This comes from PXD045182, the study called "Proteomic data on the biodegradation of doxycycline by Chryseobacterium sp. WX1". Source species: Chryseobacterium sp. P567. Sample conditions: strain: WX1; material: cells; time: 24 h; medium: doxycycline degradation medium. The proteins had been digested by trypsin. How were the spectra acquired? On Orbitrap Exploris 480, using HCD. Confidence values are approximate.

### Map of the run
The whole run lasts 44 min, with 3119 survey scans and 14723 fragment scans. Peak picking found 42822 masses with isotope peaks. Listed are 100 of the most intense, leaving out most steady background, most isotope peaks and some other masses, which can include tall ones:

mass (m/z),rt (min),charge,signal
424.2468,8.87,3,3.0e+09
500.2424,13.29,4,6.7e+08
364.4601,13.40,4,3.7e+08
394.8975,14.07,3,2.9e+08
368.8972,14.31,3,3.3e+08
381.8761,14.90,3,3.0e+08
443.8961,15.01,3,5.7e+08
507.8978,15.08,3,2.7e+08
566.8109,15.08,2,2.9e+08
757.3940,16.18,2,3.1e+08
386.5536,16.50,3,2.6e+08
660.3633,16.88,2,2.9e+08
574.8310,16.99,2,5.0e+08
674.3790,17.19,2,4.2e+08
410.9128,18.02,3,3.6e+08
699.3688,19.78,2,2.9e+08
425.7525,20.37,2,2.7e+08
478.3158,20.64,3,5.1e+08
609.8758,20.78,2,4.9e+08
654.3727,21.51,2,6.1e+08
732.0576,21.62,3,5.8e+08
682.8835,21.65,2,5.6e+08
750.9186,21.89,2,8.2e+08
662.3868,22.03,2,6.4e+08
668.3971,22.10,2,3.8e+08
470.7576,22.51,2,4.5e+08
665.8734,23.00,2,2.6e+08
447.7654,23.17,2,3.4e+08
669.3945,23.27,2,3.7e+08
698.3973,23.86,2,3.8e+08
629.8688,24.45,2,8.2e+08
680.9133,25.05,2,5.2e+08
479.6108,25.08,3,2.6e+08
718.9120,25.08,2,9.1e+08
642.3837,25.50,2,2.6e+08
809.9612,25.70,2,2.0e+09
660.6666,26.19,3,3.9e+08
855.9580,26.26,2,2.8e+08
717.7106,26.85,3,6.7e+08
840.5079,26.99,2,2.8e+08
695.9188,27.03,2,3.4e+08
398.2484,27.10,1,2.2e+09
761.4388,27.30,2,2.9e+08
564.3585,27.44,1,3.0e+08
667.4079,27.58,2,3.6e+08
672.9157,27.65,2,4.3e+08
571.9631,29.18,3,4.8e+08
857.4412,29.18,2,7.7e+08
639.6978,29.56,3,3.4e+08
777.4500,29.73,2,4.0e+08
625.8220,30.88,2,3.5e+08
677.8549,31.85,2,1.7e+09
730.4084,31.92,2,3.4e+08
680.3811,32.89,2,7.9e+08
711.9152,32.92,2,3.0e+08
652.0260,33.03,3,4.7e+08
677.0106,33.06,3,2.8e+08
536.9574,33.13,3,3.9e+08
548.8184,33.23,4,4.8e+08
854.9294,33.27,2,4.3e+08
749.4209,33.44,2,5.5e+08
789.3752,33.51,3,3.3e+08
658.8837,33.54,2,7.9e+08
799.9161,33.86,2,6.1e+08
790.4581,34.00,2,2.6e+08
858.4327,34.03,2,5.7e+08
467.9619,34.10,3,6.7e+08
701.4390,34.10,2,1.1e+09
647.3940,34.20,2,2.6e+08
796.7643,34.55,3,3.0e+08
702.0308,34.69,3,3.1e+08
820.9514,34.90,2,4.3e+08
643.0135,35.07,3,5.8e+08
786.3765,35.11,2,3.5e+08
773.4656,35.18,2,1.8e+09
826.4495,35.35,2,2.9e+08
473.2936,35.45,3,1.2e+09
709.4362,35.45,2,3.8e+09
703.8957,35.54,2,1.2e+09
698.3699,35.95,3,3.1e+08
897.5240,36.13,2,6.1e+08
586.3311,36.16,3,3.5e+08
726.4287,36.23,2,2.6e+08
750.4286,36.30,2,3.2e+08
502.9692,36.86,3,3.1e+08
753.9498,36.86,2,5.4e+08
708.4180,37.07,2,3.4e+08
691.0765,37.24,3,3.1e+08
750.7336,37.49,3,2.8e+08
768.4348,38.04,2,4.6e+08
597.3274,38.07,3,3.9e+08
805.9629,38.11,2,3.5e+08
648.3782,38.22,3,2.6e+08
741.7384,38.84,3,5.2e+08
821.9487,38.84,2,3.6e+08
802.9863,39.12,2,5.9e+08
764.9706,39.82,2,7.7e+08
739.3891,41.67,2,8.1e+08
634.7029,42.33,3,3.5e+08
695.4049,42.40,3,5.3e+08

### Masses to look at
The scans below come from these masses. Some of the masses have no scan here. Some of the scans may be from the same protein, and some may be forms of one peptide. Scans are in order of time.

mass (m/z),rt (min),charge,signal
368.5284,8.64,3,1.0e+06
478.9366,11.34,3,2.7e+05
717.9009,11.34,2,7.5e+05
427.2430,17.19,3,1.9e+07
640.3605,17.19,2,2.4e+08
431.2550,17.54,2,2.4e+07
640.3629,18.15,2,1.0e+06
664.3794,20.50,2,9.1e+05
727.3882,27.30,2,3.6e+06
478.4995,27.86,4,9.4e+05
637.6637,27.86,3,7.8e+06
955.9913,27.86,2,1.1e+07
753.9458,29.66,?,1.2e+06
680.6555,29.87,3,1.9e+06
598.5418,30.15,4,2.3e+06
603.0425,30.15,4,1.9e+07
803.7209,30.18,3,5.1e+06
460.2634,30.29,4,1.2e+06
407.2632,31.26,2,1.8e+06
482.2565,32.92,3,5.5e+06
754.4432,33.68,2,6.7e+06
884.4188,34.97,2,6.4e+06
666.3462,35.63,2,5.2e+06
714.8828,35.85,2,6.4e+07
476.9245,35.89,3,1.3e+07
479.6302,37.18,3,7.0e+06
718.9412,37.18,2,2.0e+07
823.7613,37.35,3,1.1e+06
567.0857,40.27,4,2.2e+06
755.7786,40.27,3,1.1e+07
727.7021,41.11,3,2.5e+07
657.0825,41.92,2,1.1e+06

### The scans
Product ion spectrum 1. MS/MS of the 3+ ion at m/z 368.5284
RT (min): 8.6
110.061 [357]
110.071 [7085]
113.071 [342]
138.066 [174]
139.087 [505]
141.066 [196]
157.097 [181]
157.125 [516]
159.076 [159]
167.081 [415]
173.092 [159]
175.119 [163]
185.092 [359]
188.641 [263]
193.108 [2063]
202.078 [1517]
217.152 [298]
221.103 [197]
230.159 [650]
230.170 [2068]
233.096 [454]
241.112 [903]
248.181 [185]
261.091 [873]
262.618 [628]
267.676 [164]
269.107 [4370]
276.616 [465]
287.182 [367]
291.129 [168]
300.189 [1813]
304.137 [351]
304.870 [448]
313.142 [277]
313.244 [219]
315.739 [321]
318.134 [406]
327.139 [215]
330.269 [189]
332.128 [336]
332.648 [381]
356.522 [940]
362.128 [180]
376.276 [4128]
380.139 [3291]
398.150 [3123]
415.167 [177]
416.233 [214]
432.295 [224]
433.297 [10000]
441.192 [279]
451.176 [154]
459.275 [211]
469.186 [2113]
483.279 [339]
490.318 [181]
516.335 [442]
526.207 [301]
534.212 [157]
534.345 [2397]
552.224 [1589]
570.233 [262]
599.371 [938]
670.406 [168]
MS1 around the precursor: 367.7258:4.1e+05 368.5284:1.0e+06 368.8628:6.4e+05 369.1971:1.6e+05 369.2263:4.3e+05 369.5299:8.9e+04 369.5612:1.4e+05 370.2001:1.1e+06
Proposed peptide: HMEATTGK[+229.1629]
Confidence in the match: 99%
Source protein: 2,3-bisphosphoglycerate-independent phosphoglycerate mutase (gpmI, A0A411DTC7, Chryseobacterium indologenes)
Annotation: 376.276 [y1+] | 188.641 [y1++] | 433.297 [y2+] | 217.152 [y2++] | 534.345 [y3+] | 267.676 [y3++] | 269.107 [b2+] | 398.150 [b3+] | 469.186 [b4+] | 570.233 [b5+] | 516.335 [y3-H2O+] | 380.139 [b3-H2O+] | 451.176 [b4-H2O+] | 552.224 [b5-H2O+] | 276.616 [b5-H2O++] | 327.139 [b6-H2O++] | 241.112 [a2+] | 441.192 [a4+] | 141.066 [int TG-H2O] | 159.076 [int TG] | 173.092 [int AT] | 233.096 [int ME-CO] | 261.091 [int ME] | 332.128 [int MEA] | 110.071 [immonium H] | 230.170 [cleaved tag]

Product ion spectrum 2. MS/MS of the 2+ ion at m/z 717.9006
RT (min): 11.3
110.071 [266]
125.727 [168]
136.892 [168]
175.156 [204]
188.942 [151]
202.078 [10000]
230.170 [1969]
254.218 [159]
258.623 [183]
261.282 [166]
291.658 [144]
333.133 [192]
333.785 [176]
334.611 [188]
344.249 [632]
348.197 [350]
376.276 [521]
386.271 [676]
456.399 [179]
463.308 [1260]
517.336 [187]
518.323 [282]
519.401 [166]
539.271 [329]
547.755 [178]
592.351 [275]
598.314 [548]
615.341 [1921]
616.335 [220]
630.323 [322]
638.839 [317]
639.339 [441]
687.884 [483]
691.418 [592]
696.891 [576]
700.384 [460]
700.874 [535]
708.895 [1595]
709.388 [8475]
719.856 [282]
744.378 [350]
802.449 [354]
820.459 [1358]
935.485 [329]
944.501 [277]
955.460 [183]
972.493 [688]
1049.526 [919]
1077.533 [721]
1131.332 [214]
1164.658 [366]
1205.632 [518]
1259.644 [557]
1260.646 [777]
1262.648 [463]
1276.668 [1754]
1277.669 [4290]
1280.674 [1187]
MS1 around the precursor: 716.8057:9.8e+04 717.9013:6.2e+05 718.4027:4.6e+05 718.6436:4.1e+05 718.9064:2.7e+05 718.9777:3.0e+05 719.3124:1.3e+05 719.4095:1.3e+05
Proposed peptide: [+229.1629]-RNDEVESK[+229.1629]
Confidence in the match: 99%
Source protein: Probable potassium transport system protein Kup (kup, A0A1Z3W401, Chryseobacterium indologenes)
Annotation: 376.276 [y1+] | 463.308 [y2+] | 592.351 [y3+] | 691.418 [y4+] | 820.459 [y5+] | 935.485 [y6+] | 1049.526 [y7+] | 386.271 [b1+] | 615.341 [b3+] | 744.378 [b4+] | 972.493 [b6+] | 802.449 [y5-H2O+] | 598.314 [b3-NH3+] | 955.460 [b6-NH3+] | 944.501 [a6+] | 708.895 [prec-H2O++] | 709.388 [prec-NH3++] | 230.170 [cleaved tag]

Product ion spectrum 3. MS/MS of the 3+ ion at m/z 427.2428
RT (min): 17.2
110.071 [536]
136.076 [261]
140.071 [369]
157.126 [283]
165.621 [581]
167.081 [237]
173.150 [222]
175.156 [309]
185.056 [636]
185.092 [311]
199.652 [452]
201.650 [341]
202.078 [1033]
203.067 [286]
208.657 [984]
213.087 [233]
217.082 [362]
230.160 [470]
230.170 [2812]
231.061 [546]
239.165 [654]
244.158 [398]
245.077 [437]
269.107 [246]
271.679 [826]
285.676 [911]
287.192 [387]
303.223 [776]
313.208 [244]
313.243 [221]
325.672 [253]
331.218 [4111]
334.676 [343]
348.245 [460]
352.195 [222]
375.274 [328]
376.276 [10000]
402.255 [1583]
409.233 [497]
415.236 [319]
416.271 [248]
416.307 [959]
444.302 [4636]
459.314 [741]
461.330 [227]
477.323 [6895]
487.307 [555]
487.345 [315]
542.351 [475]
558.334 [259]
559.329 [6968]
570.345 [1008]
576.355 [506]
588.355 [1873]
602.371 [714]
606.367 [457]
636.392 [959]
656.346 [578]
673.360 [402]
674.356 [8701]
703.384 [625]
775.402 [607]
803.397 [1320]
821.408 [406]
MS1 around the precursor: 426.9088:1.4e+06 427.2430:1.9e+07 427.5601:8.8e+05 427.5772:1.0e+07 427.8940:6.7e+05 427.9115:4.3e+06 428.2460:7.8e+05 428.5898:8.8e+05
Proposed peptide: [+229.1629]-TIDDETK[+229.1629]
Confidence in the match: 98%
Source protein: DUF2147 domain-containing protein (EU348_05515, A0A411DJY4, Chryseobacterium indologenes)
Annotation: 376.276 [y1+] | 477.323 [y2+] | 239.165 [y2++] | 606.367 [y3+] | 331.218 [b1+] | 444.302 [b2+] | 559.329 [b3+] | 674.356 [b4+] | 803.397 [b5+] | 459.314 [y2-H2O+] | 230.160 [y2-H2O++] | 588.355 [y3-H2O+] | 703.384 [y4-H2O+] | 352.195 [y4-H2O++] | 656.346 [b4-H2O+] | 303.223 [a1+] | 416.307 [a2+] | 775.402 [a5+] | 203.067 [int DD-CO] | 217.082 [int DE-CO] | 231.061 [int DD] | 245.077 [int DE] | 230.170 [cleaved tag]

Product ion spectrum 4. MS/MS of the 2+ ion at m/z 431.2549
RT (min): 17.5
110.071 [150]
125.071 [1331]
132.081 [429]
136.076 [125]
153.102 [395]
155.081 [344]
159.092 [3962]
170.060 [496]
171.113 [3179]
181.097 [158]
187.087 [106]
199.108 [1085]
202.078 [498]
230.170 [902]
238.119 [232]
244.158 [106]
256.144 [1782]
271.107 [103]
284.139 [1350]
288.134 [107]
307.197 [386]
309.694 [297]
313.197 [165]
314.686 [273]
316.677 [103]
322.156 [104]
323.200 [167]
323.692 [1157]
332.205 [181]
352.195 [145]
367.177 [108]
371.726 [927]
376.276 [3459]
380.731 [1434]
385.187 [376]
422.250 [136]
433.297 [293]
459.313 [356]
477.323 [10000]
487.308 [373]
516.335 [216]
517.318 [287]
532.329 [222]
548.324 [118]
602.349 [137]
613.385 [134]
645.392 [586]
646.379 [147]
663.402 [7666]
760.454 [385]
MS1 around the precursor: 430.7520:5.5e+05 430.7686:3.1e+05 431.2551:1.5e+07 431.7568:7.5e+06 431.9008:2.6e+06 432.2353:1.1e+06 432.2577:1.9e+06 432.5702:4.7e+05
Proposed peptide: unknown

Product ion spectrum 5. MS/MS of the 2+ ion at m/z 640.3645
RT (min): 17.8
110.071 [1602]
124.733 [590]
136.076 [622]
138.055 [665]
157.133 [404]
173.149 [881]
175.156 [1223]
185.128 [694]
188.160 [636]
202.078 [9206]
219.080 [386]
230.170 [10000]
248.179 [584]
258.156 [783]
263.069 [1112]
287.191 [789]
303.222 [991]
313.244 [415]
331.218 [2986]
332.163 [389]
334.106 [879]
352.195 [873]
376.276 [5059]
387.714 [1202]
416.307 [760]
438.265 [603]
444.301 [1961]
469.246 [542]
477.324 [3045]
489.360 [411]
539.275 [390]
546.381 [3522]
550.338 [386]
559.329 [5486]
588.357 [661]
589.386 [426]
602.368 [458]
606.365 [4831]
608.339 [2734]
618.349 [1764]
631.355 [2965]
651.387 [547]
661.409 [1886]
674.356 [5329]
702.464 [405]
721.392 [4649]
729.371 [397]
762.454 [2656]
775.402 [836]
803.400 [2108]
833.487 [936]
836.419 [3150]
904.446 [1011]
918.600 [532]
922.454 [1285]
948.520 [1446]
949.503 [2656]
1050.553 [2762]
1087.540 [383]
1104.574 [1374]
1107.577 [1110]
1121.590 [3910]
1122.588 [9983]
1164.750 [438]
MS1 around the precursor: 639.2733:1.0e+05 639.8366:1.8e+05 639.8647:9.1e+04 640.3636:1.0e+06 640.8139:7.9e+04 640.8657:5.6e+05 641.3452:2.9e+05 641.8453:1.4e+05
The same neutral mass as scan 3, in a different charge state. Recurring here: that scan's b1+, b2+, b3+, b4+, b5+, y1+, y2+ and y3+.
Proposed peptide: [+229.1629]-TIDDETK[+229.1629]
Confidence in the match: 90%
Source protein: DUF2147 domain-containing protein (EU348_05515, A0A411DJY4, Chryseobacterium indologenes)
Annotation: 376.276 [y1+] | 477.324 [y2+] | 606.365 [y3+] | 721.392 [y4+] | 836.419 [y5+] | 949.503 [y6+] | 331.218 [b1+] | 444.301 [b2+] | 559.329 [b3+] | 674.356 [b4+] | 803.400 [b5+] | 904.446 [b6+] | 588.357 [y3-H2O+] | 352.195 [y4-H2O++] | 303.222 [a1+] | 416.307 [a2+] | 775.402 [a5+] | 631.355 [prec-H2O++] | 230.170 [cleaved tag]

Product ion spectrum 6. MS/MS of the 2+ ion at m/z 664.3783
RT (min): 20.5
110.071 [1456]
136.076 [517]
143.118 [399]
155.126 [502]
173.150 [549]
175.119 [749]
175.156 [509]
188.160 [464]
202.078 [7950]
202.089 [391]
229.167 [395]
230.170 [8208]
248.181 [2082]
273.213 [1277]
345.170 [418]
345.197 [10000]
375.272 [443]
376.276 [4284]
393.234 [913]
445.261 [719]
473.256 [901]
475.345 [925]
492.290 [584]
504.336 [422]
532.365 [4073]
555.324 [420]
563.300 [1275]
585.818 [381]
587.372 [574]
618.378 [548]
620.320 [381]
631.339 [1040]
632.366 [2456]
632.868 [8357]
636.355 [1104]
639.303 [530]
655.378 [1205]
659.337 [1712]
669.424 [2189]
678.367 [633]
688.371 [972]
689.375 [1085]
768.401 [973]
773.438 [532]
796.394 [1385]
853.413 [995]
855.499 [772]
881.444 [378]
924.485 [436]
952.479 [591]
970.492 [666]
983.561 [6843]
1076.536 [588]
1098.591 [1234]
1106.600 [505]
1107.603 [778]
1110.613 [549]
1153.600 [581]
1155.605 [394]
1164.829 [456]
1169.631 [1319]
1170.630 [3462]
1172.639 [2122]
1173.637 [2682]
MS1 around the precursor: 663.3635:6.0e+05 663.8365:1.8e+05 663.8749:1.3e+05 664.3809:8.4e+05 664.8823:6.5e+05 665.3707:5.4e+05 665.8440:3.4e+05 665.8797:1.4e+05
Proposed peptide: [+229.1629]-N[+0.9840]GAWHGVK[+229.1629]
Confidence in the match: 99%
Source protein: Uncharacterized protein (EG352_03360, A0AAD0YTJ5, Chryseobacterium indologenes)
Annotation: 376.276 [y1+] | 475.345 [y2+] | 532.365 [y3+] | 669.424 [y4+] | 855.499 [y5+] | 983.561 [y7+] | 345.197 [b1+] | 473.256 [b3+] | 659.337 [b4+] | 796.394 [b5+] | 853.413 [b6+] | 952.479 [b7+] | 445.261 [a3+] | 631.339 [a4+] | 768.401 [a5+] | 924.485 [a7+] | 655.378 [prec-H2O++] | 110.071 [immonium H] | 230.170 [cleaved tag]

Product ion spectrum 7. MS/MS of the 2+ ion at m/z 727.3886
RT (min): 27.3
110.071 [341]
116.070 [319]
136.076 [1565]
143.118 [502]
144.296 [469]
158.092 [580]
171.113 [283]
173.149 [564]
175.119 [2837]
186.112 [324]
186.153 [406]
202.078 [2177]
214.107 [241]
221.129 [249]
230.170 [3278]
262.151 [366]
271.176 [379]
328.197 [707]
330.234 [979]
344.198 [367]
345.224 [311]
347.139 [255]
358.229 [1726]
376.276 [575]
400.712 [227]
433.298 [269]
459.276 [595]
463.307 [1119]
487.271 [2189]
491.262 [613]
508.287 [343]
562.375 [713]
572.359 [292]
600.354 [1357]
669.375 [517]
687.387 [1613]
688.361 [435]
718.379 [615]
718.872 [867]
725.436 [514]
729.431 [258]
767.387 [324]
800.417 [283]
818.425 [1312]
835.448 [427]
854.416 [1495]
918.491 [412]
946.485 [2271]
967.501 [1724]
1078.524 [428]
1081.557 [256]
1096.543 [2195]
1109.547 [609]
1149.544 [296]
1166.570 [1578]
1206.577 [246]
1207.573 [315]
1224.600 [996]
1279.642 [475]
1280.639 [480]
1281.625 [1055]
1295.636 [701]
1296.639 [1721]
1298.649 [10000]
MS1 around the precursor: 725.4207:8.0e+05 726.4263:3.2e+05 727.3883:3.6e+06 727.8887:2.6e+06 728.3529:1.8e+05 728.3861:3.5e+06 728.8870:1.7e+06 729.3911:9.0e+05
Proposed peptide: [+229.1629]-QEISMQYGIR
Confidence in the match: 99%
Source protein: Thioredoxin (trxA, A0A1Z3VXB4, Chryseobacterium indologenes)
Annotation: 175.119 [y1+] | 345.224 [y3+] | 508.287 [y4+] | 767.387 [y6+] | 854.416 [y7+] | 967.501 [y8+] | 1096.543 [y9+] | 358.229 [b1+] | 487.271 [b2+] | 600.354 [b3+] | 687.387 [b4+] | 818.425 [b5+] | 946.485 [b6+] | 1109.547 [b7+] | 1166.570 [b8+] | 1279.642 [b9+] | 158.092 [y1-NH3+] | 271.176 [y2-NH3+] | 328.197 [y3-NH3+] | 491.262 [y4-NH3+] | 1078.524 [y9-H2O+] | 669.375 [b4-H2O+] | 800.417 [b5-H2O+] | 1149.544 [b8-NH3+] | 330.234 [a1+] | 459.276 [a2+] | 572.359 [a3+] | 918.491 [a6+] | 1081.557 [a7+] | 718.379 [prec-H2O++] | 718.872 [prec-NH3++] | 143.118 [int GI-CO] | 171.113 [int GI] | 347.139 [int SMQ] | 136.076 [immonium Y] | 230.170 [cleaved tag] | 1280.639 [b9+ 13C]

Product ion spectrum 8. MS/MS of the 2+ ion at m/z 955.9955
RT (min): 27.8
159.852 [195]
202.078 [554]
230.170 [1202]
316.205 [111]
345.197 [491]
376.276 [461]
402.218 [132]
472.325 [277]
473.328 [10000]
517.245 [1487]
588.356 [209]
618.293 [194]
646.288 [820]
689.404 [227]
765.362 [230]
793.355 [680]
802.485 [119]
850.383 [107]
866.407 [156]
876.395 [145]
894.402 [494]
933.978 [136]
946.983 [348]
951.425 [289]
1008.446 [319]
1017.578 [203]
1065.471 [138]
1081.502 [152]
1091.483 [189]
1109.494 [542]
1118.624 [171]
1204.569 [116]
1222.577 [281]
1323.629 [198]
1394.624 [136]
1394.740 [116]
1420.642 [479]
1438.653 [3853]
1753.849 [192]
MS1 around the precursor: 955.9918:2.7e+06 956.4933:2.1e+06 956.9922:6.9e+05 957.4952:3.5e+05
Proposed peptide: [+229.1629]-DGDEFTGGTITDPK[+229.1629]
Confidence in the match: 90%
Source protein: DUF2147 domain-containing protein (EU348_05515, A0A411DJY4, Chryseobacterium indologenes)
Annotation: 376.276 [y1+] | 473.328 [y2+] | 588.356 [y3+] | 689.404 [y4+] | 802.485 [y5+] | 1017.578 [y8+] | 1118.624 [y9+] | 1394.740 [y11+] | 345.197 [b1+] | 402.218 [b2+] | 517.245 [b3+] | 646.288 [b4+] | 793.355 [b5+] | 894.402 [b6+] | 951.425 [b7+] | 1008.446 [b8+] | 1109.494 [b9+] | 1222.577 [b10+] | 1323.629 [b11+] | 1438.653 [b12+] | 876.395 [b6-H2O+] | 1091.483 [b9-H2O+] | 1204.569 [b10-H2O+] | 1420.642 [b12-H2O+] | 618.293 [a4+] | 765.362 [a5+] | 866.407 [a6+] | 1081.502 [a9+] | 946.983 [prec-H2O++] | 230.170 [cleaved tag]

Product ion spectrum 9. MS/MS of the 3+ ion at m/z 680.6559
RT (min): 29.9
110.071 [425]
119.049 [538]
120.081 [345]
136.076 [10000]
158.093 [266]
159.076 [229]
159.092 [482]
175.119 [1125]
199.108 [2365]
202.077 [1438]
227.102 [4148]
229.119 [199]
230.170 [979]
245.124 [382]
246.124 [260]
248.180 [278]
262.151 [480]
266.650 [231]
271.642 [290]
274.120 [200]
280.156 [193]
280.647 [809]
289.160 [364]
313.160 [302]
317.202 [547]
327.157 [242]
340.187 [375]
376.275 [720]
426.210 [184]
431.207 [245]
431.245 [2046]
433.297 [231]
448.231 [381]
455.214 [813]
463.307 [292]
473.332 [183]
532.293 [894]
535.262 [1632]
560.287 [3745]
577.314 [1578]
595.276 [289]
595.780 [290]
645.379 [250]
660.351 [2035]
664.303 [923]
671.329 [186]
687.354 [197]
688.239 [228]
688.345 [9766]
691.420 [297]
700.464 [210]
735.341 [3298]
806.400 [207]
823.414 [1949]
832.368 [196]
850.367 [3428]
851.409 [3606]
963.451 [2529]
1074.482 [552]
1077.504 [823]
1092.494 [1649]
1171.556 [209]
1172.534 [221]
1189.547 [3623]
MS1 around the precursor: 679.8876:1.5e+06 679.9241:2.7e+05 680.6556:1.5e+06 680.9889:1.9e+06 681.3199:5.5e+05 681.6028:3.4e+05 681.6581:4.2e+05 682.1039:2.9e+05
Proposed peptide: [+229.1629]-SNEQYPEIDAESWSR
Confidence in the match: 99%
Source protein: FUSC family protein (EU348_03585, A0A411DIT6, Chryseobacterium indologenes)
Annotation: 175.119 [y1+] | 262.151 [y2+] | 448.231 [y3+] | 535.262 [y4+] | 664.303 [y5+] | 735.341 [y6+] | 850.367 [y7+] | 963.451 [y8+] | 1092.494 [y9+] | 1189.547 [y10+] | 595.276 [y10++] | 317.202 [b1+] | 431.245 [b2+] | 560.287 [b3+] | 688.345 [b4+] | 851.409 [b5+] | 1077.504 [b7+] | 158.093 [y1-NH3+] | 245.124 [y2-NH3+] | 431.207 [y3-NH3+] | 1074.482 [y9-H2O+] | 532.293 [a3+] | 660.351 [a4+] | 823.414 [a5+] | 199.108 [int PE-CO] | 227.102 [int PE] | 229.119 [int ID] | 246.124 [int SW-CO] | 274.120 [int SW] | 340.187 [int PEI] | 455.214 [int PEID] | 136.076 [immonium Y] | 159.092 [immonium W] | 230.170 [cleaved tag] | 595.780 [y10++ 13C]

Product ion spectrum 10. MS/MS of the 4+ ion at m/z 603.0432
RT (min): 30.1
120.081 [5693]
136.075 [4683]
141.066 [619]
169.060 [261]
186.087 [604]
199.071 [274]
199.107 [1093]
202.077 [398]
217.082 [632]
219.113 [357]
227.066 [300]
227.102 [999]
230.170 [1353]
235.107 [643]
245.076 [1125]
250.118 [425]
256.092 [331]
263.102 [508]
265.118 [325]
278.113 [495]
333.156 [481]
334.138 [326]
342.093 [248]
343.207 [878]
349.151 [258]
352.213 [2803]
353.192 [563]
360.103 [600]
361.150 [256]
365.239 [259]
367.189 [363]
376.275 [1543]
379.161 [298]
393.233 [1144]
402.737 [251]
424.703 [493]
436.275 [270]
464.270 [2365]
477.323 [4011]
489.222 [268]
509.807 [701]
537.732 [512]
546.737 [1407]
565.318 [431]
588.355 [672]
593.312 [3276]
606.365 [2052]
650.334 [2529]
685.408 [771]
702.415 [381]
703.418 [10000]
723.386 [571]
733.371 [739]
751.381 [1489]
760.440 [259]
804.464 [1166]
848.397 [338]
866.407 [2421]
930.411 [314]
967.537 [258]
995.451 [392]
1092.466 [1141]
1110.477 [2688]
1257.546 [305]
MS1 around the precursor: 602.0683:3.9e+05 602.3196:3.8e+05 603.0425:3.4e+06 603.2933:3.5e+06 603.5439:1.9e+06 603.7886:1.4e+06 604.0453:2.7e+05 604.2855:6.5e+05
Proposed peptide: [+229.1629]-YAEGTDEDFANYTPETK[+229.1629]
Confidence in the match: 99%
Source protein: Isoleucine--tRNA ligase (ileS, A0A411DNW4, Chryseobacterium indologenes)
Annotation: 376.275 [y1+] | 477.323 [y2+] | 606.365 [y3+] | 703.418 [y4+] | 352.213 [y4++] | 804.464 [y5+] | 402.737 [y5++] | 967.537 [y6+] | 393.233 [b1+] | 464.270 [b2+] | 593.312 [b3+] | 650.334 [b4+] | 751.381 [b5+] | 866.407 [b6+] | 995.451 [b7+] | 1110.477 [b8+] | 1257.546 [b9+] | 588.355 [y3-H2O+] | 685.408 [y4-H2O+] | 343.207 [y4-H2O++] | 733.371 [b5-H2O+] | 848.397 [b6-H2O+] | 1092.466 [b8-H2O+] | 365.239 [a1+] | 436.275 [a2+] | 565.318 [a3+] | 723.386 [a5+] | 186.087 [int AN] | 199.071 [int TD-H2O] | 199.107 [int TP] | 217.082 [int TD] | 219.113 [int FA] | 227.066 [int DE-H2O] | 227.102 [int PE] | 235.107 [int DF-CO] | 245.076 [int DE] | 250.118 [int NY-CO] | 263.102 [int DF] | 265.118 [int YT] | 278.113 [int NY] | 333.156 [int FAN] | 334.138 [int DFA] | 342.093 [int DED-H2O] | 349.151 [int ANY] | 360.103 [int DED] | 361.150 [int NYT-H2O] | 379.161 [int NYT] | 120.081 [immonium F] | 136.075 [immonium Y] | 230.170 [cleaved tag]

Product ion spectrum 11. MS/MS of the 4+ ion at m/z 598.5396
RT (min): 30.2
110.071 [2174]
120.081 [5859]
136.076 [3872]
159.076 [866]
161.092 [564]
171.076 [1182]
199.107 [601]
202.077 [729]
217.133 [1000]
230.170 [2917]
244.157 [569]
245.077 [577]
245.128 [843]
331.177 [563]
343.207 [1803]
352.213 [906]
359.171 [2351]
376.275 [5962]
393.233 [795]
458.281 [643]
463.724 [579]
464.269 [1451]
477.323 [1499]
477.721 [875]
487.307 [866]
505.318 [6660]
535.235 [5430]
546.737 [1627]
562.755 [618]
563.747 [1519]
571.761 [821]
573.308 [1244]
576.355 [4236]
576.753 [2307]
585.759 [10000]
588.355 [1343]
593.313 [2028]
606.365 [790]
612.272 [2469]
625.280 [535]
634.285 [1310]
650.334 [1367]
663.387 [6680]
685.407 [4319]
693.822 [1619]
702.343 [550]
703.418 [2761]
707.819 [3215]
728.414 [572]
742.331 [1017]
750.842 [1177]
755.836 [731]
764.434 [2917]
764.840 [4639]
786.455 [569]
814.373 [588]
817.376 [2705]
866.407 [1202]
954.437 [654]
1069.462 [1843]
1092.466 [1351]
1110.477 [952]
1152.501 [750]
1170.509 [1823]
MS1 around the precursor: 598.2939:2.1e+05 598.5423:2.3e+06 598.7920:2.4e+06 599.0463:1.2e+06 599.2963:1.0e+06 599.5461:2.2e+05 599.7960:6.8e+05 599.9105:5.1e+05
Proposed peptide: unknown

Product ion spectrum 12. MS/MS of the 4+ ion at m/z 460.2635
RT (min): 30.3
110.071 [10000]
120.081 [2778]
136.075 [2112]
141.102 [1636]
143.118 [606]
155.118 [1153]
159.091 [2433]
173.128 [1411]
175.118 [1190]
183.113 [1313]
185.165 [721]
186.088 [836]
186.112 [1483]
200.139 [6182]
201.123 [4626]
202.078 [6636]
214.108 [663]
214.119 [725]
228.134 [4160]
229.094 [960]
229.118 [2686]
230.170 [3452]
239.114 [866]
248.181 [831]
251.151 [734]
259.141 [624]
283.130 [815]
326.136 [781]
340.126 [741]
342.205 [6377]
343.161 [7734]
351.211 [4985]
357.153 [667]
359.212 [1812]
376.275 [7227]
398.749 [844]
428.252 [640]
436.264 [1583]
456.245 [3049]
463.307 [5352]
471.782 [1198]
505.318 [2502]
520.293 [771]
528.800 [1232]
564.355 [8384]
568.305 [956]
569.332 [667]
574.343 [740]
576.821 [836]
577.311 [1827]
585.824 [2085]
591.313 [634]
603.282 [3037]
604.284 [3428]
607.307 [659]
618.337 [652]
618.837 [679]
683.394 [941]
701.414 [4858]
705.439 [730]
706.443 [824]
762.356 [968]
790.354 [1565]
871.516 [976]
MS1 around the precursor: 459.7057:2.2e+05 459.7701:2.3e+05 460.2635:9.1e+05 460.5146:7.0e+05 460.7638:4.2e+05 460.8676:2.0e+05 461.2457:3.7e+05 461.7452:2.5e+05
Proposed peptide: NIDILVNNAGIHTSK[+229.1629]
Confidence in the match: 50%
Close rivals: NLDILVNNAGIHTSK[+229.1629] (50%)
I/L variants: identical fragment masses.
Source protein: SDR family oxidoreductase (EU348_09790, A0A411DM69, Chryseobacterium indologenes)
Annotation for the leading candidate: 376.275 [y1+] | 463.307 [y2+] | 564.355 [y3+] | 701.414 [y4+] | 351.211 [y4++] | 871.516 [y6+] | 436.264 [y6++] | 471.782 [y7++] | 528.800 [y8++] | 585.824 [y9++] | 228.134 [b2+] | 343.161 [b3+] | 456.245 [b4+] | 569.332 [b5+] | 342.205 [y4-H2O++] | 398.749 [y5-H2O++] | 520.293 [y8-NH3++] | 576.821 [y9-H2O++] | 577.311 [y9-NH3++] | 326.136 [b3-NH3+] | 200.139 [a2+] | 428.252 [a4+] | 186.088 [int NA] | 201.123 [int ID-CO] | 214.119 [int VN] | 229.094 [int NN] | 229.118 [int ID] | 239.114 [int HT] | 251.151 [int IH] | 357.153 [int NNAG] | 110.071 [immonium H] | 230.170 [cleaved tag]

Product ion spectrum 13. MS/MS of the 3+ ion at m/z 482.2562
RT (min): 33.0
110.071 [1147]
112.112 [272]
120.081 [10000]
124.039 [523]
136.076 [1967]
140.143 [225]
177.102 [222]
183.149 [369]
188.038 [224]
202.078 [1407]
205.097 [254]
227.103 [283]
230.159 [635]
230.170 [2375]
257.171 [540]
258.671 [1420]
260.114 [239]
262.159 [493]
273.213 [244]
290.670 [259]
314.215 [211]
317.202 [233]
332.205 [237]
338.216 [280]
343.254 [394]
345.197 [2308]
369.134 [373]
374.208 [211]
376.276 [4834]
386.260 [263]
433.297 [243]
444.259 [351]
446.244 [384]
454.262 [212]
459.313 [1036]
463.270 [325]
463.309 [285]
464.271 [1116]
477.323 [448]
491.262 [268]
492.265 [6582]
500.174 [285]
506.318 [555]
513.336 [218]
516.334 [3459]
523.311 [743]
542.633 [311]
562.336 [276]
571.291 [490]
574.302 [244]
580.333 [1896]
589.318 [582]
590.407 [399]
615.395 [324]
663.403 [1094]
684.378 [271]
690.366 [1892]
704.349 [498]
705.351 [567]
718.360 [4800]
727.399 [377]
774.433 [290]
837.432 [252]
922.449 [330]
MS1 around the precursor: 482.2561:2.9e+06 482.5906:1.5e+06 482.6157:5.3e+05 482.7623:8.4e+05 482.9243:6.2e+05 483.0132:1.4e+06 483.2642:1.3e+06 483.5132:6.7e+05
Proposed peptide: [+229.1629]-DFPEFGM[+15.9949]K[+229.1629]
Confidence in the match: 99%
Source protein: 2,3-bisphosphoglycerate-independent phosphoglycerate mutase (gpmI, A0A411DTC7, Chryseobacterium indologenes)
Annotation: 376.276 [y1+] | 523.311 [y2+] | 262.159 [y2++] | 580.333 [y3+] | 290.670 [y3++] | 727.399 [y4+] | 345.197 [b1+] | 492.265 [b2+] | 589.318 [b3+] | 718.360 [b4+] | 922.449 [b6+] | 459.313 [y2-CH4SO+] | 230.159 [y2-CH4SO++] | 516.334 [y3-CH4SO+] | 258.671 [y3-CH4SO++] | 663.403 [y4-CH4SO+] | 317.202 [a1+] | 464.271 [a2+] | 690.366 [a4+] | 177.102 [int FG-CO] | 205.097 [int FG] | 227.103 [int PE] | 120.081 [immonium F] | 230.170 [cleaved tag]

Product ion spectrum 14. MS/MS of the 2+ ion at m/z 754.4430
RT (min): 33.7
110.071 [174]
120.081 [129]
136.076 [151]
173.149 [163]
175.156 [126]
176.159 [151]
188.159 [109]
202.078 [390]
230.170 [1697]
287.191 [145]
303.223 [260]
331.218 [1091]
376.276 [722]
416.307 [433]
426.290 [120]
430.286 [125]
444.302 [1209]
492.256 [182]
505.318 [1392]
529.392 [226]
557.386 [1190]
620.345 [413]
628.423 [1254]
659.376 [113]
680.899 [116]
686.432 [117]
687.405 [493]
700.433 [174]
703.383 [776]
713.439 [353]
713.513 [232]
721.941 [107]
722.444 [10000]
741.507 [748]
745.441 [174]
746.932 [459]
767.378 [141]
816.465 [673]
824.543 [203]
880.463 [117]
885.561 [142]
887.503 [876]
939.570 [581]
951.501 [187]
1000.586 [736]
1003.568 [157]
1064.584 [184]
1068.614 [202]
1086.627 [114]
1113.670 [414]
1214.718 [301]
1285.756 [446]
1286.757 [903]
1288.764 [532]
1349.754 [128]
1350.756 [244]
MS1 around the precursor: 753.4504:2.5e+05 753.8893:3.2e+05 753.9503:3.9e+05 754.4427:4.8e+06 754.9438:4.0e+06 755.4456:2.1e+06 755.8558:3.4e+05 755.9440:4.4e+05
Proposed peptide: [+229.1629]-TILALM[+15.9949]DEK[+229.1629]
Confidence in the match: 99%
Source protein: 3,4-dihydroxy-2-butanone 4-phosphate synthase (ribB, A0A411DK72, Chryseobacterium indologenes)
Annotation: 376.276 [y1+] | 505.318 [y2+] | 620.345 [y3+] | 767.378 [y4+] | 880.463 [y5+] | 951.501 [y6+] | 1064.584 [y7+] | 331.218 [b1+] | 444.302 [b2+] | 557.386 [b3+] | 628.423 [b4+] | 741.507 [b5+] | 1003.568 [b7+] | 703.383 [y4-CH4SO+] | 816.465 [y5-CH4SO+] | 887.503 [y6-CH4SO+] | 1000.586 [y7-CH4SO+] | 1113.670 [y8-CH4SO+] | 426.290 [b2-H2O+] | 824.543 [b6-CH4SO+] | 939.570 [b7-CH4SO+] | 1068.614 [b8-CH4SO+] | 303.223 [a1+] | 416.307 [a2+] | 529.392 [a3+] | 713.513 [a5+] | 722.444 [prec-CH4SO++] | 745.441 [prec-H2O++] | 230.170 [cleaved tag]

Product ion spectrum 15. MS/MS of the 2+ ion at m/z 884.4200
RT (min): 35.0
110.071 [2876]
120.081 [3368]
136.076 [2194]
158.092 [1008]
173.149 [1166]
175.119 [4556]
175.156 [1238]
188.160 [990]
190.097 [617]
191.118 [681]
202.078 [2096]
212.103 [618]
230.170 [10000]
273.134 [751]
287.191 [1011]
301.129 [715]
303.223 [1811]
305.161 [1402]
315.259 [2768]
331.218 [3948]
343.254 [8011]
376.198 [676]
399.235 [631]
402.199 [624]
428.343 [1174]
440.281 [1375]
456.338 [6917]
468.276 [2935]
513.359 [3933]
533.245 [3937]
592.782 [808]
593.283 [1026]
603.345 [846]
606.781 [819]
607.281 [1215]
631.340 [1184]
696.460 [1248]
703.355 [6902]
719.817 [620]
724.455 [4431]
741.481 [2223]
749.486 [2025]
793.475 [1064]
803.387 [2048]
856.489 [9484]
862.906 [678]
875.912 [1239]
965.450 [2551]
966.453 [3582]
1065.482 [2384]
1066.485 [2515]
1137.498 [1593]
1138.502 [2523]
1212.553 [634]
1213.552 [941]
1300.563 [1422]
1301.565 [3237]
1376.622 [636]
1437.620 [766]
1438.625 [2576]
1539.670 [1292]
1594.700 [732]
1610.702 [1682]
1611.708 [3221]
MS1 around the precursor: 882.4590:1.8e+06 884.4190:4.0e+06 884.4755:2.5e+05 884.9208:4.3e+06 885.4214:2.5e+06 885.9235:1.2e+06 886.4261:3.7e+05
Proposed peptide: [+229.1629]-THYGDFDFYAFR
Confidence in the match: 99%
Source protein: 3,4-dihydroxy-2-butanone 4-phosphate synthase (ribB, A0A411DK72, Chryseobacterium indologenes)
Annotation: 175.119 [y1+] | 703.355 [y5+] | 965.450 [y7+] | 1137.498 [y9+] | 1300.563 [y10+] | 1437.620 [y11+] | 331.218 [b1+] | 468.276 [b2+] | 631.340 [b3+] | 803.387 [b5+] | 1065.482 [b7+] | 533.245 [b7++] | 1212.553 [b8+] | 606.781 [b8++] | 158.092 [y1-NH3+] | 305.161 [y2-NH3+] | 376.198 [y3-NH3+] | 303.223 [a1+] | 440.281 [a2+] | 603.345 [a3+] | 875.912 [prec-NH3++] | 110.071 [immonium H] | 120.081 [immonium F] | 136.076 [immonium Y] | 230.170 [cleaved tag] | 607.281 [b8++ 13C] | 1066.485 [b7+ 13C] | 1213.552 [b8+ 13C]

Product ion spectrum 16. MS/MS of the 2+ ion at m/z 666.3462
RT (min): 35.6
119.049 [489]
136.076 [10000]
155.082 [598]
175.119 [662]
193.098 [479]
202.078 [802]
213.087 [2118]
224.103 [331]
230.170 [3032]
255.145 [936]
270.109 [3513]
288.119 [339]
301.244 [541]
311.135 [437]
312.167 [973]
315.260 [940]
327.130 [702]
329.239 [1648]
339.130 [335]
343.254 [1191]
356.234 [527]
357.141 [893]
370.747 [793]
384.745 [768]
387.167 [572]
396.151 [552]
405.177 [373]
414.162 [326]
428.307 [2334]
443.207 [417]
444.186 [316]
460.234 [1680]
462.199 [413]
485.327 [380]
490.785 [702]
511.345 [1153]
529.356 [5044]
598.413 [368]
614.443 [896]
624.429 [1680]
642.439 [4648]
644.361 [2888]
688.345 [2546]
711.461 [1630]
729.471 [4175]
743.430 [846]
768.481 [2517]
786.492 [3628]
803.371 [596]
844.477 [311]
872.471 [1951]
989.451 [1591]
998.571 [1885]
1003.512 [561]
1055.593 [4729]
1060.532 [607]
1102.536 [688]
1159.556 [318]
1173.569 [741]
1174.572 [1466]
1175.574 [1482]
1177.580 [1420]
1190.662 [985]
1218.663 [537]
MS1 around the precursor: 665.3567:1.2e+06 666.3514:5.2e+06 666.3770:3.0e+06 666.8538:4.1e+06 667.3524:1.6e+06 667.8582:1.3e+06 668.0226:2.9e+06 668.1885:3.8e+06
Proposed peptide: [+229.1629]-IWDVEMGPR
Confidence in the match: 45%
Close rivals: [+229.1629]-LWDVEMGPR (45%)
I/L variants: identical fragment masses.
Source protein: PQQ-dependent sugar dehydrogenase (EG352_14265, A0AAD0YXE6, Chryseobacterium indologenes)
Annotation for the leading candidate: 175.119 [y1+] | 460.234 [y4+] | 688.345 [y6+] | 803.371 [y7+] | 989.451 [y8+] | 343.254 [b1+] | 644.361 [b3+] | 743.430 [b4+] | 872.471 [b5+] | 1003.512 [b6+] | 1060.532 [b7+] | 255.145 [y2-NH3+] | 312.167 [y3-NH3+] | 443.207 [y4-NH3+] | 315.260 [a1+] | 844.477 [a5+] | 230.170 [cleaved tag]

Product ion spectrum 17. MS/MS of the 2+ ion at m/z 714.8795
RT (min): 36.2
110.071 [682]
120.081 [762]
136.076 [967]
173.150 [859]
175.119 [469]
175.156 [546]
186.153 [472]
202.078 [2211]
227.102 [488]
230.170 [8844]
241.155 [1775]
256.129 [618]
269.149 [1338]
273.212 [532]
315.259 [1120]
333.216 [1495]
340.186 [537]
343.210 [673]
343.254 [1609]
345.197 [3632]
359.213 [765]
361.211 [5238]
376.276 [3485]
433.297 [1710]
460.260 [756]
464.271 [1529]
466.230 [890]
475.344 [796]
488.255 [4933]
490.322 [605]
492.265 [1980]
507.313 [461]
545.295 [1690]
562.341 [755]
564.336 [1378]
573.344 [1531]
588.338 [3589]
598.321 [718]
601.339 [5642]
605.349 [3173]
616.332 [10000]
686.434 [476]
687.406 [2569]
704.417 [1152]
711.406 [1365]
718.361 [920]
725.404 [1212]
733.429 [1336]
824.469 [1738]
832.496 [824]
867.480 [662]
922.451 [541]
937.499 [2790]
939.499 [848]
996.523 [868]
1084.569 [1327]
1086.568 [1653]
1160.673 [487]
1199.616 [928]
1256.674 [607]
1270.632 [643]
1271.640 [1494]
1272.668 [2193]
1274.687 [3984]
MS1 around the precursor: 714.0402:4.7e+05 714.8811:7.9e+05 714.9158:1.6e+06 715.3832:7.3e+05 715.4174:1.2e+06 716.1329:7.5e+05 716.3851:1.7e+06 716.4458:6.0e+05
Compared with scan 13, this peptide measures about 16.00 Da lighter. Shared peaks include that scan's b1+, b2+, b4+, b6+ and y1+. Shifted by that mass: scan 13's y2+ to 507.313, y3+ to 564.336, y4+ to 711.406.
Proposed peptide: [+229.1629]-DFPEFGMK[+229.1629]
Confidence in the match: 90%
Source protein: 2,3-bisphosphoglycerate-independent phosphoglycerate mutase (gpmI, A0A411DTC7, Chryseobacterium indologenes)
Annotation: 376.276 [y1+] | 507.313 [y2+] | 564.336 [y3+] | 711.406 [y4+] | 937.499 [y6+] | 1084.569 [y7+] | 345.197 [b1+] | 492.265 [b2+] | 718.361 [b4+] | 922.451 [b6+] | 464.271 [a2+] | 120.081 [immonium F] | 230.170 [cleaved tag]

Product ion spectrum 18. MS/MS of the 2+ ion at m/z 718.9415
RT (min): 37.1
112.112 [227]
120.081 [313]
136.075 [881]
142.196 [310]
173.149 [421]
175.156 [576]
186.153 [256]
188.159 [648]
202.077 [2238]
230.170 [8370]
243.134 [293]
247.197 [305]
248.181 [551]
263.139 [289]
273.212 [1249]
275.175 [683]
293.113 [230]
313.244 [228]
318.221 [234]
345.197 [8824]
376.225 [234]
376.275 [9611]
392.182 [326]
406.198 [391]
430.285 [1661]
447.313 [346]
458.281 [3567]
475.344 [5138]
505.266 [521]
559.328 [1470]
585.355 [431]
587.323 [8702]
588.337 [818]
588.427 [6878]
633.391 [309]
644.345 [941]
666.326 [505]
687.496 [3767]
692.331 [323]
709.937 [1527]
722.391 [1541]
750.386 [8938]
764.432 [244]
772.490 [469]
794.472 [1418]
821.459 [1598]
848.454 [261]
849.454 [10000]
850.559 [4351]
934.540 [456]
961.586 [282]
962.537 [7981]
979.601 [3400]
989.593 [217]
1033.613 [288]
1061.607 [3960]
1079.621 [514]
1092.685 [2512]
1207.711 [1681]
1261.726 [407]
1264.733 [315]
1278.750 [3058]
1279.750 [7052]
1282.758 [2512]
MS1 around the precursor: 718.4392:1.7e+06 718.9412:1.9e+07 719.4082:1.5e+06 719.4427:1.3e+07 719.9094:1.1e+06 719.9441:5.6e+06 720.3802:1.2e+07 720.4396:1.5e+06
Proposed peptide: [+229.1629]-DIEYVLVK[+229.1629]
Confidence in the match: 99%
Source protein: Isoleucine--tRNA ligase (ileS, A0A411DNW4, Chryseobacterium indologenes)
Annotation: 376.275 [y1+] | 475.344 [y2+] | 588.427 [y3+] | 687.496 [y4+] | 850.559 [y5+] | 979.601 [y6+] | 1092.685 [y7+] | 345.197 [b1+] | 458.281 [b2+] | 587.323 [b3+] | 750.386 [b4+] | 849.454 [b5+] | 962.537 [b6+] | 1061.607 [b7+] | 961.586 [y6-H2O+] | 430.285 [a2+] | 559.328 [a3+] | 722.391 [a4+] | 821.459 [a5+] | 934.540 [a6+] | 1033.613 [a7+] | 709.937 [prec-H2O++] | 243.134 [int IE] | 263.139 [int YV] | 293.113 [int EY] | 376.225 [int YVL] | 392.182 [int EYV] | 406.198 [int IEY] | 505.266 [int IEYV] | 136.075 [immonium Y] | 230.170 [cleaved tag]

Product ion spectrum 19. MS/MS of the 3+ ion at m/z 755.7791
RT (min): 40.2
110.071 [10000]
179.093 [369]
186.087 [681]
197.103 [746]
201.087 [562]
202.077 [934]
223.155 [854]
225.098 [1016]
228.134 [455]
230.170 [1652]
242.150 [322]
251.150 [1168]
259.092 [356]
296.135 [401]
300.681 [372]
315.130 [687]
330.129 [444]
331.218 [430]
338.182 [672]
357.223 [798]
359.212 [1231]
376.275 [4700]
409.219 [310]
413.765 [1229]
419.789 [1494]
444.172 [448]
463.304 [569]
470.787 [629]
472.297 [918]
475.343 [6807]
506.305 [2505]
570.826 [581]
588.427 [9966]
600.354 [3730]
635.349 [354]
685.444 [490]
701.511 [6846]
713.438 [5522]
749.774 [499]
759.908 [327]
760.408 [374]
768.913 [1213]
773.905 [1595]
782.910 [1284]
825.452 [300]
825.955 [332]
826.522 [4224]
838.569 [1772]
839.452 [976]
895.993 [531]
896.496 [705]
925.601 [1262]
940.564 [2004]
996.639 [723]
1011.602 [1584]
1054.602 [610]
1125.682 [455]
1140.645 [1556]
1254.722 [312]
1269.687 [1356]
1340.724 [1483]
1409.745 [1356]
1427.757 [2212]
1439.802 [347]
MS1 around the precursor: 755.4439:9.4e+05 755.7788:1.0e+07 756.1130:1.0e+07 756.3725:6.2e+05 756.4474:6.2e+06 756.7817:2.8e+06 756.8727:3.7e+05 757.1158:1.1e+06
Proposed peptide: [+229.1629]-ELQLINAEEASHLIVK[+229.1629]
Confidence in the match: 99%
Source protein: Isoleucine--tRNA ligase (ileS, A0A411DNW4, Chryseobacterium indologenes)
Annotation: 376.275 [y1+] | 475.343 [y2+] | 588.427 [y3+] | 701.511 [y4+] | 838.569 [y5+] | 419.789 [y5++] | 925.601 [y6+] | 463.304 [y6++] | 996.639 [y7+] | 1125.682 [y8+] | 1254.722 [y9+] | 1439.802 [y11+] | 359.212 [b1+] | 472.297 [b2+] | 600.354 [b3+] | 713.438 [b4+] | 826.522 [b5+] | 940.564 [b6+] | 1011.602 [b7+] | 1140.645 [b8+] | 1269.687 [b9+] | 1340.724 [b10+] | 1427.757 [b11+] | 782.910 [b12++] | 839.452 [b13++] | 895.993 [b14++] | 1409.745 [b11-H2O+] | 773.905 [b12-H2O++] | 331.218 [a1+] | 685.444 [a4+] | 749.774 [prec-H2O+++] | 186.087 [int NA] | 197.103 [int SH-CO] | 201.087 [int AE] | 223.155 [int HL-CO] | 225.098 [int SH] | 228.134 [int IN] | 242.150 [int LQ] | 251.150 [int HL] | 259.092 [int EE] | 296.135 [int ASH] | 315.130 [int NAE] | 330.129 [int AEE] | 338.182 [int SHL] | 409.219 [int ASHL] | 444.172 [int NAEE] | 110.071 [immonium H] | 230.170 [cleaved tag] | 896.496 [b14++ 13C]

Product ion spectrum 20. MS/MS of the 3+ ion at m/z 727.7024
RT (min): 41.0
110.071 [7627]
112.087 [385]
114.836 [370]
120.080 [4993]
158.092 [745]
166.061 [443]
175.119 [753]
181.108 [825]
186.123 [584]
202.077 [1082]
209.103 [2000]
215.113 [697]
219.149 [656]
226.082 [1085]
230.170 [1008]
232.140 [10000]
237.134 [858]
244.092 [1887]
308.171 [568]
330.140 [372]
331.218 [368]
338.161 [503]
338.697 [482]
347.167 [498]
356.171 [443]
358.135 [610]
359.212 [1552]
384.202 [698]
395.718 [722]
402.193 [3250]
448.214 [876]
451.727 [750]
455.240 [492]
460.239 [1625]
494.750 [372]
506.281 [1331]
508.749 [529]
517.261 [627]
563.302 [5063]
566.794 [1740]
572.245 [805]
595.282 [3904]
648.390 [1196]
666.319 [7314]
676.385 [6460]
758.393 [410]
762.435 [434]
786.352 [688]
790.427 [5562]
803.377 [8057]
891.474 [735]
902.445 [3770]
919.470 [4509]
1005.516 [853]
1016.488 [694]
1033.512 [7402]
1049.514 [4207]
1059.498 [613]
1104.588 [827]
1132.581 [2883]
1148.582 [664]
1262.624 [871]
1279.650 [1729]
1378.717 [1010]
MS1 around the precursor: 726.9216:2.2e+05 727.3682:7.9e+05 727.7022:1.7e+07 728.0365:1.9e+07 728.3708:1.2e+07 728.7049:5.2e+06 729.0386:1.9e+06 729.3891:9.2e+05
Proposed peptide: [+229.1629]-EFGLNENVFVHAFTDGR
Confidence in the match: 99%
Source protein: 2,3-bisphosphoglycerate-independent phosphoglycerate mutase (gpmI, A0A411DTC7, Chryseobacterium indologenes)
Annotation: 175.119 [y1+] | 232.140 [y2+] | 347.167 [y3+] | 448.214 [y4+] | 595.282 [y5+] | 666.319 [y6+] | 803.377 [y7+] | 402.193 [y7++] | 902.445 [y8+] | 451.727 [y8++] | 1049.514 [y9+] | 1148.582 [y10+] | 1262.624 [y11+] | 359.212 [b1+] | 506.281 [b2+] | 563.302 [b3+] | 676.385 [b4+] | 790.427 [b5+] | 919.470 [b6+] | 1033.512 [b7+] | 1132.581 [b8+] | 1279.650 [b9+] | 1378.717 [b10+] | 758.393 [b11++] | 158.092 [y1-NH3+] | 215.113 [y2-NH3+] | 330.140 [y3-NH3+] | 786.352 [y7-NH3+] | 1016.488 [b7-NH3+] | 331.218 [a1+] | 648.390 [a4+] | 762.435 [a5+] | 891.474 [a6+] | 1005.516 [a7+] | 1104.588 [a8+] | 181.108 [int HA-CO] | 209.103 [int HA] | 226.082 [int NE-H2O] | 237.134 [int VH] | 244.092 [int NE] | 308.171 [int VHA] | 356.171 [int HAF] | 358.135 [int NEN] | 384.202 [int FVH] | 455.240 [int FVHA] | 110.071 [immonium H] | 112.087 [immonium R-NH3] | 120.080 [immonium F] | 230.170 [cleaved tag]

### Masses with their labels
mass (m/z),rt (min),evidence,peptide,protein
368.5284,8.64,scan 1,HMEATTGK[+229.1629],gpmI
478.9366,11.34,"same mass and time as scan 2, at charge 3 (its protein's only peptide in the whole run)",[+229.1629]-RNDEVESK[+229.1629],kup (rests on one peptide)
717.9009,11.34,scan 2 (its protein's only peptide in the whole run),[+229.1629]-RNDEVESK[+229.1629],kup (rests on one peptide)
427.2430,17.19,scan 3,[+229.1629]-TIDDETK[+229.1629],DUF2147 domain-containing protein (A0A411DJY4)
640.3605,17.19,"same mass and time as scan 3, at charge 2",[+229.1629]-TIDDETK[+229.1629],DUF2147 domain-containing protein (A0A411DJY4)
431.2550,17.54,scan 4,unlabelled,-
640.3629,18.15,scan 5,[+229.1629]-TIDDETK[+229.1629],DUF2147 domain-containing protein (A0A411DJY4)
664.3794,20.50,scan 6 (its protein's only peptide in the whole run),[+229.1629]-N[+0.9840]GAWHGVK[+229.1629],Uncharacterized protein (A0AAD0YTJ5) (rests on one peptide)
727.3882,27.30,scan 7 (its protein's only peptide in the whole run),[+229.1629]-QEISMQYGIR,trxA (rests on one peptide)
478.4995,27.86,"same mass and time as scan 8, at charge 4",[+229.1629]-DGDEFTGGTITDPK[+229.1629],DUF2147 domain-containing protein (A0A411DJY4)
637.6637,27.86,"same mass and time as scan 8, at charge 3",[+229.1629]-DGDEFTGGTITDPK[+229.1629],DUF2147 domain-containing protein (A0A411DJY4)
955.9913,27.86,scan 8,[+229.1629]-DGDEFTGGTITDPK[+229.1629],DUF2147 domain-containing protein (A0A411DJY4)
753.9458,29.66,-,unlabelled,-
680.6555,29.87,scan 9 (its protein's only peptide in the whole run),[+229.1629]-SNEQYPEIDAESWSR,FUSC family protein (A0A411DIT6) (rests on one peptide)
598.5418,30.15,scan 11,unlabelled,-
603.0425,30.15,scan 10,[+229.1629]-YAEGTDEDFANYTPETK[+229.1629],ileS
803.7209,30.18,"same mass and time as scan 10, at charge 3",[+229.1629]-YAEGTDEDFANYTPETK[+229.1629],ileS
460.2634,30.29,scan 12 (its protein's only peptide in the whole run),NIDILVNNAGIHTSK[+229.1629] (I or L uncertain),SDR family oxidoreductase (A0A411DM69) (rests on one peptide)
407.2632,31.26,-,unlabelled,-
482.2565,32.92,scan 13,[+229.1629]-DFPEFGM[+15.9949]K[+229.1629],gpmI
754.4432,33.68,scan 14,[+229.1629]-TILALM[+15.9949]DEK[+229.1629],ribB
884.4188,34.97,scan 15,[+229.1629]-THYGDFDFYAFR,ribB
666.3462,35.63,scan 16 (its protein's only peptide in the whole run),[+229.1629]-IWDVEMGPR (I or L uncertain),PQQ-dependent sugar dehydrogenase (A0AAD0YXE6) (rests on one peptide)
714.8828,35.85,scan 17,[+229.1629]-DFPEFGMK[+229.1629],gpmI
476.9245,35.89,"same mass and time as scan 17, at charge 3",[+229.1629]-DFPEFGMK[+229.1629],gpmI
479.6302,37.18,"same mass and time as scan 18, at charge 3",[+229.1629]-DIEYVLVK[+229.1629],ileS
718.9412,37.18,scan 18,[+229.1629]-DIEYVLVK[+229.1629],ileS
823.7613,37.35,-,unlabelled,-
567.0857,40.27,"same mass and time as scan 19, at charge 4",[+229.1629]-ELQLINAEEASHLIVK[+229.1629],ileS
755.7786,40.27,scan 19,[+229.1629]-ELQLINAEEASHLIVK[+229.1629],ileS
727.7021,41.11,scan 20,[+229.1629]-EFGLNENVFVHAFTDGR,gpmI
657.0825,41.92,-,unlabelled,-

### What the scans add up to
- Scans 1, 13, 17 and 20: 3 peptides of 2,3-bisphosphoglycerate-independent phosphoglycerate mutase (gpmI, A0A411DTC7, Chryseobacterium indologenes). These scans cover residues 137-153, 170-177 and 279-286 of its 513 residues.
- Scans 3, 5 and 8: 2 peptides of DUF2147 domain-containing protein (EU348_05515, A0A411DJY4, Chryseobacterium indologenes). These scans cover residues 27-33 and 89-102 of its 139 residues.
- Scans 10, 18 and 19: 3 peptides of Isoleucine--tRNA ligase (ileS, A0A411DNW4, Chryseobacterium indologenes). These scans cover residues 253-260, 287-303 and 949-964 of its 1131 residues.
- Scans 14 and 15: 2 peptides of 3,4-dihydroxy-2-butanone 4-phosphate synthase (ribB, A0A411DK72, Chryseobacterium indologenes). These scans cover residues 111-119 and 220-231 of its 373 residues.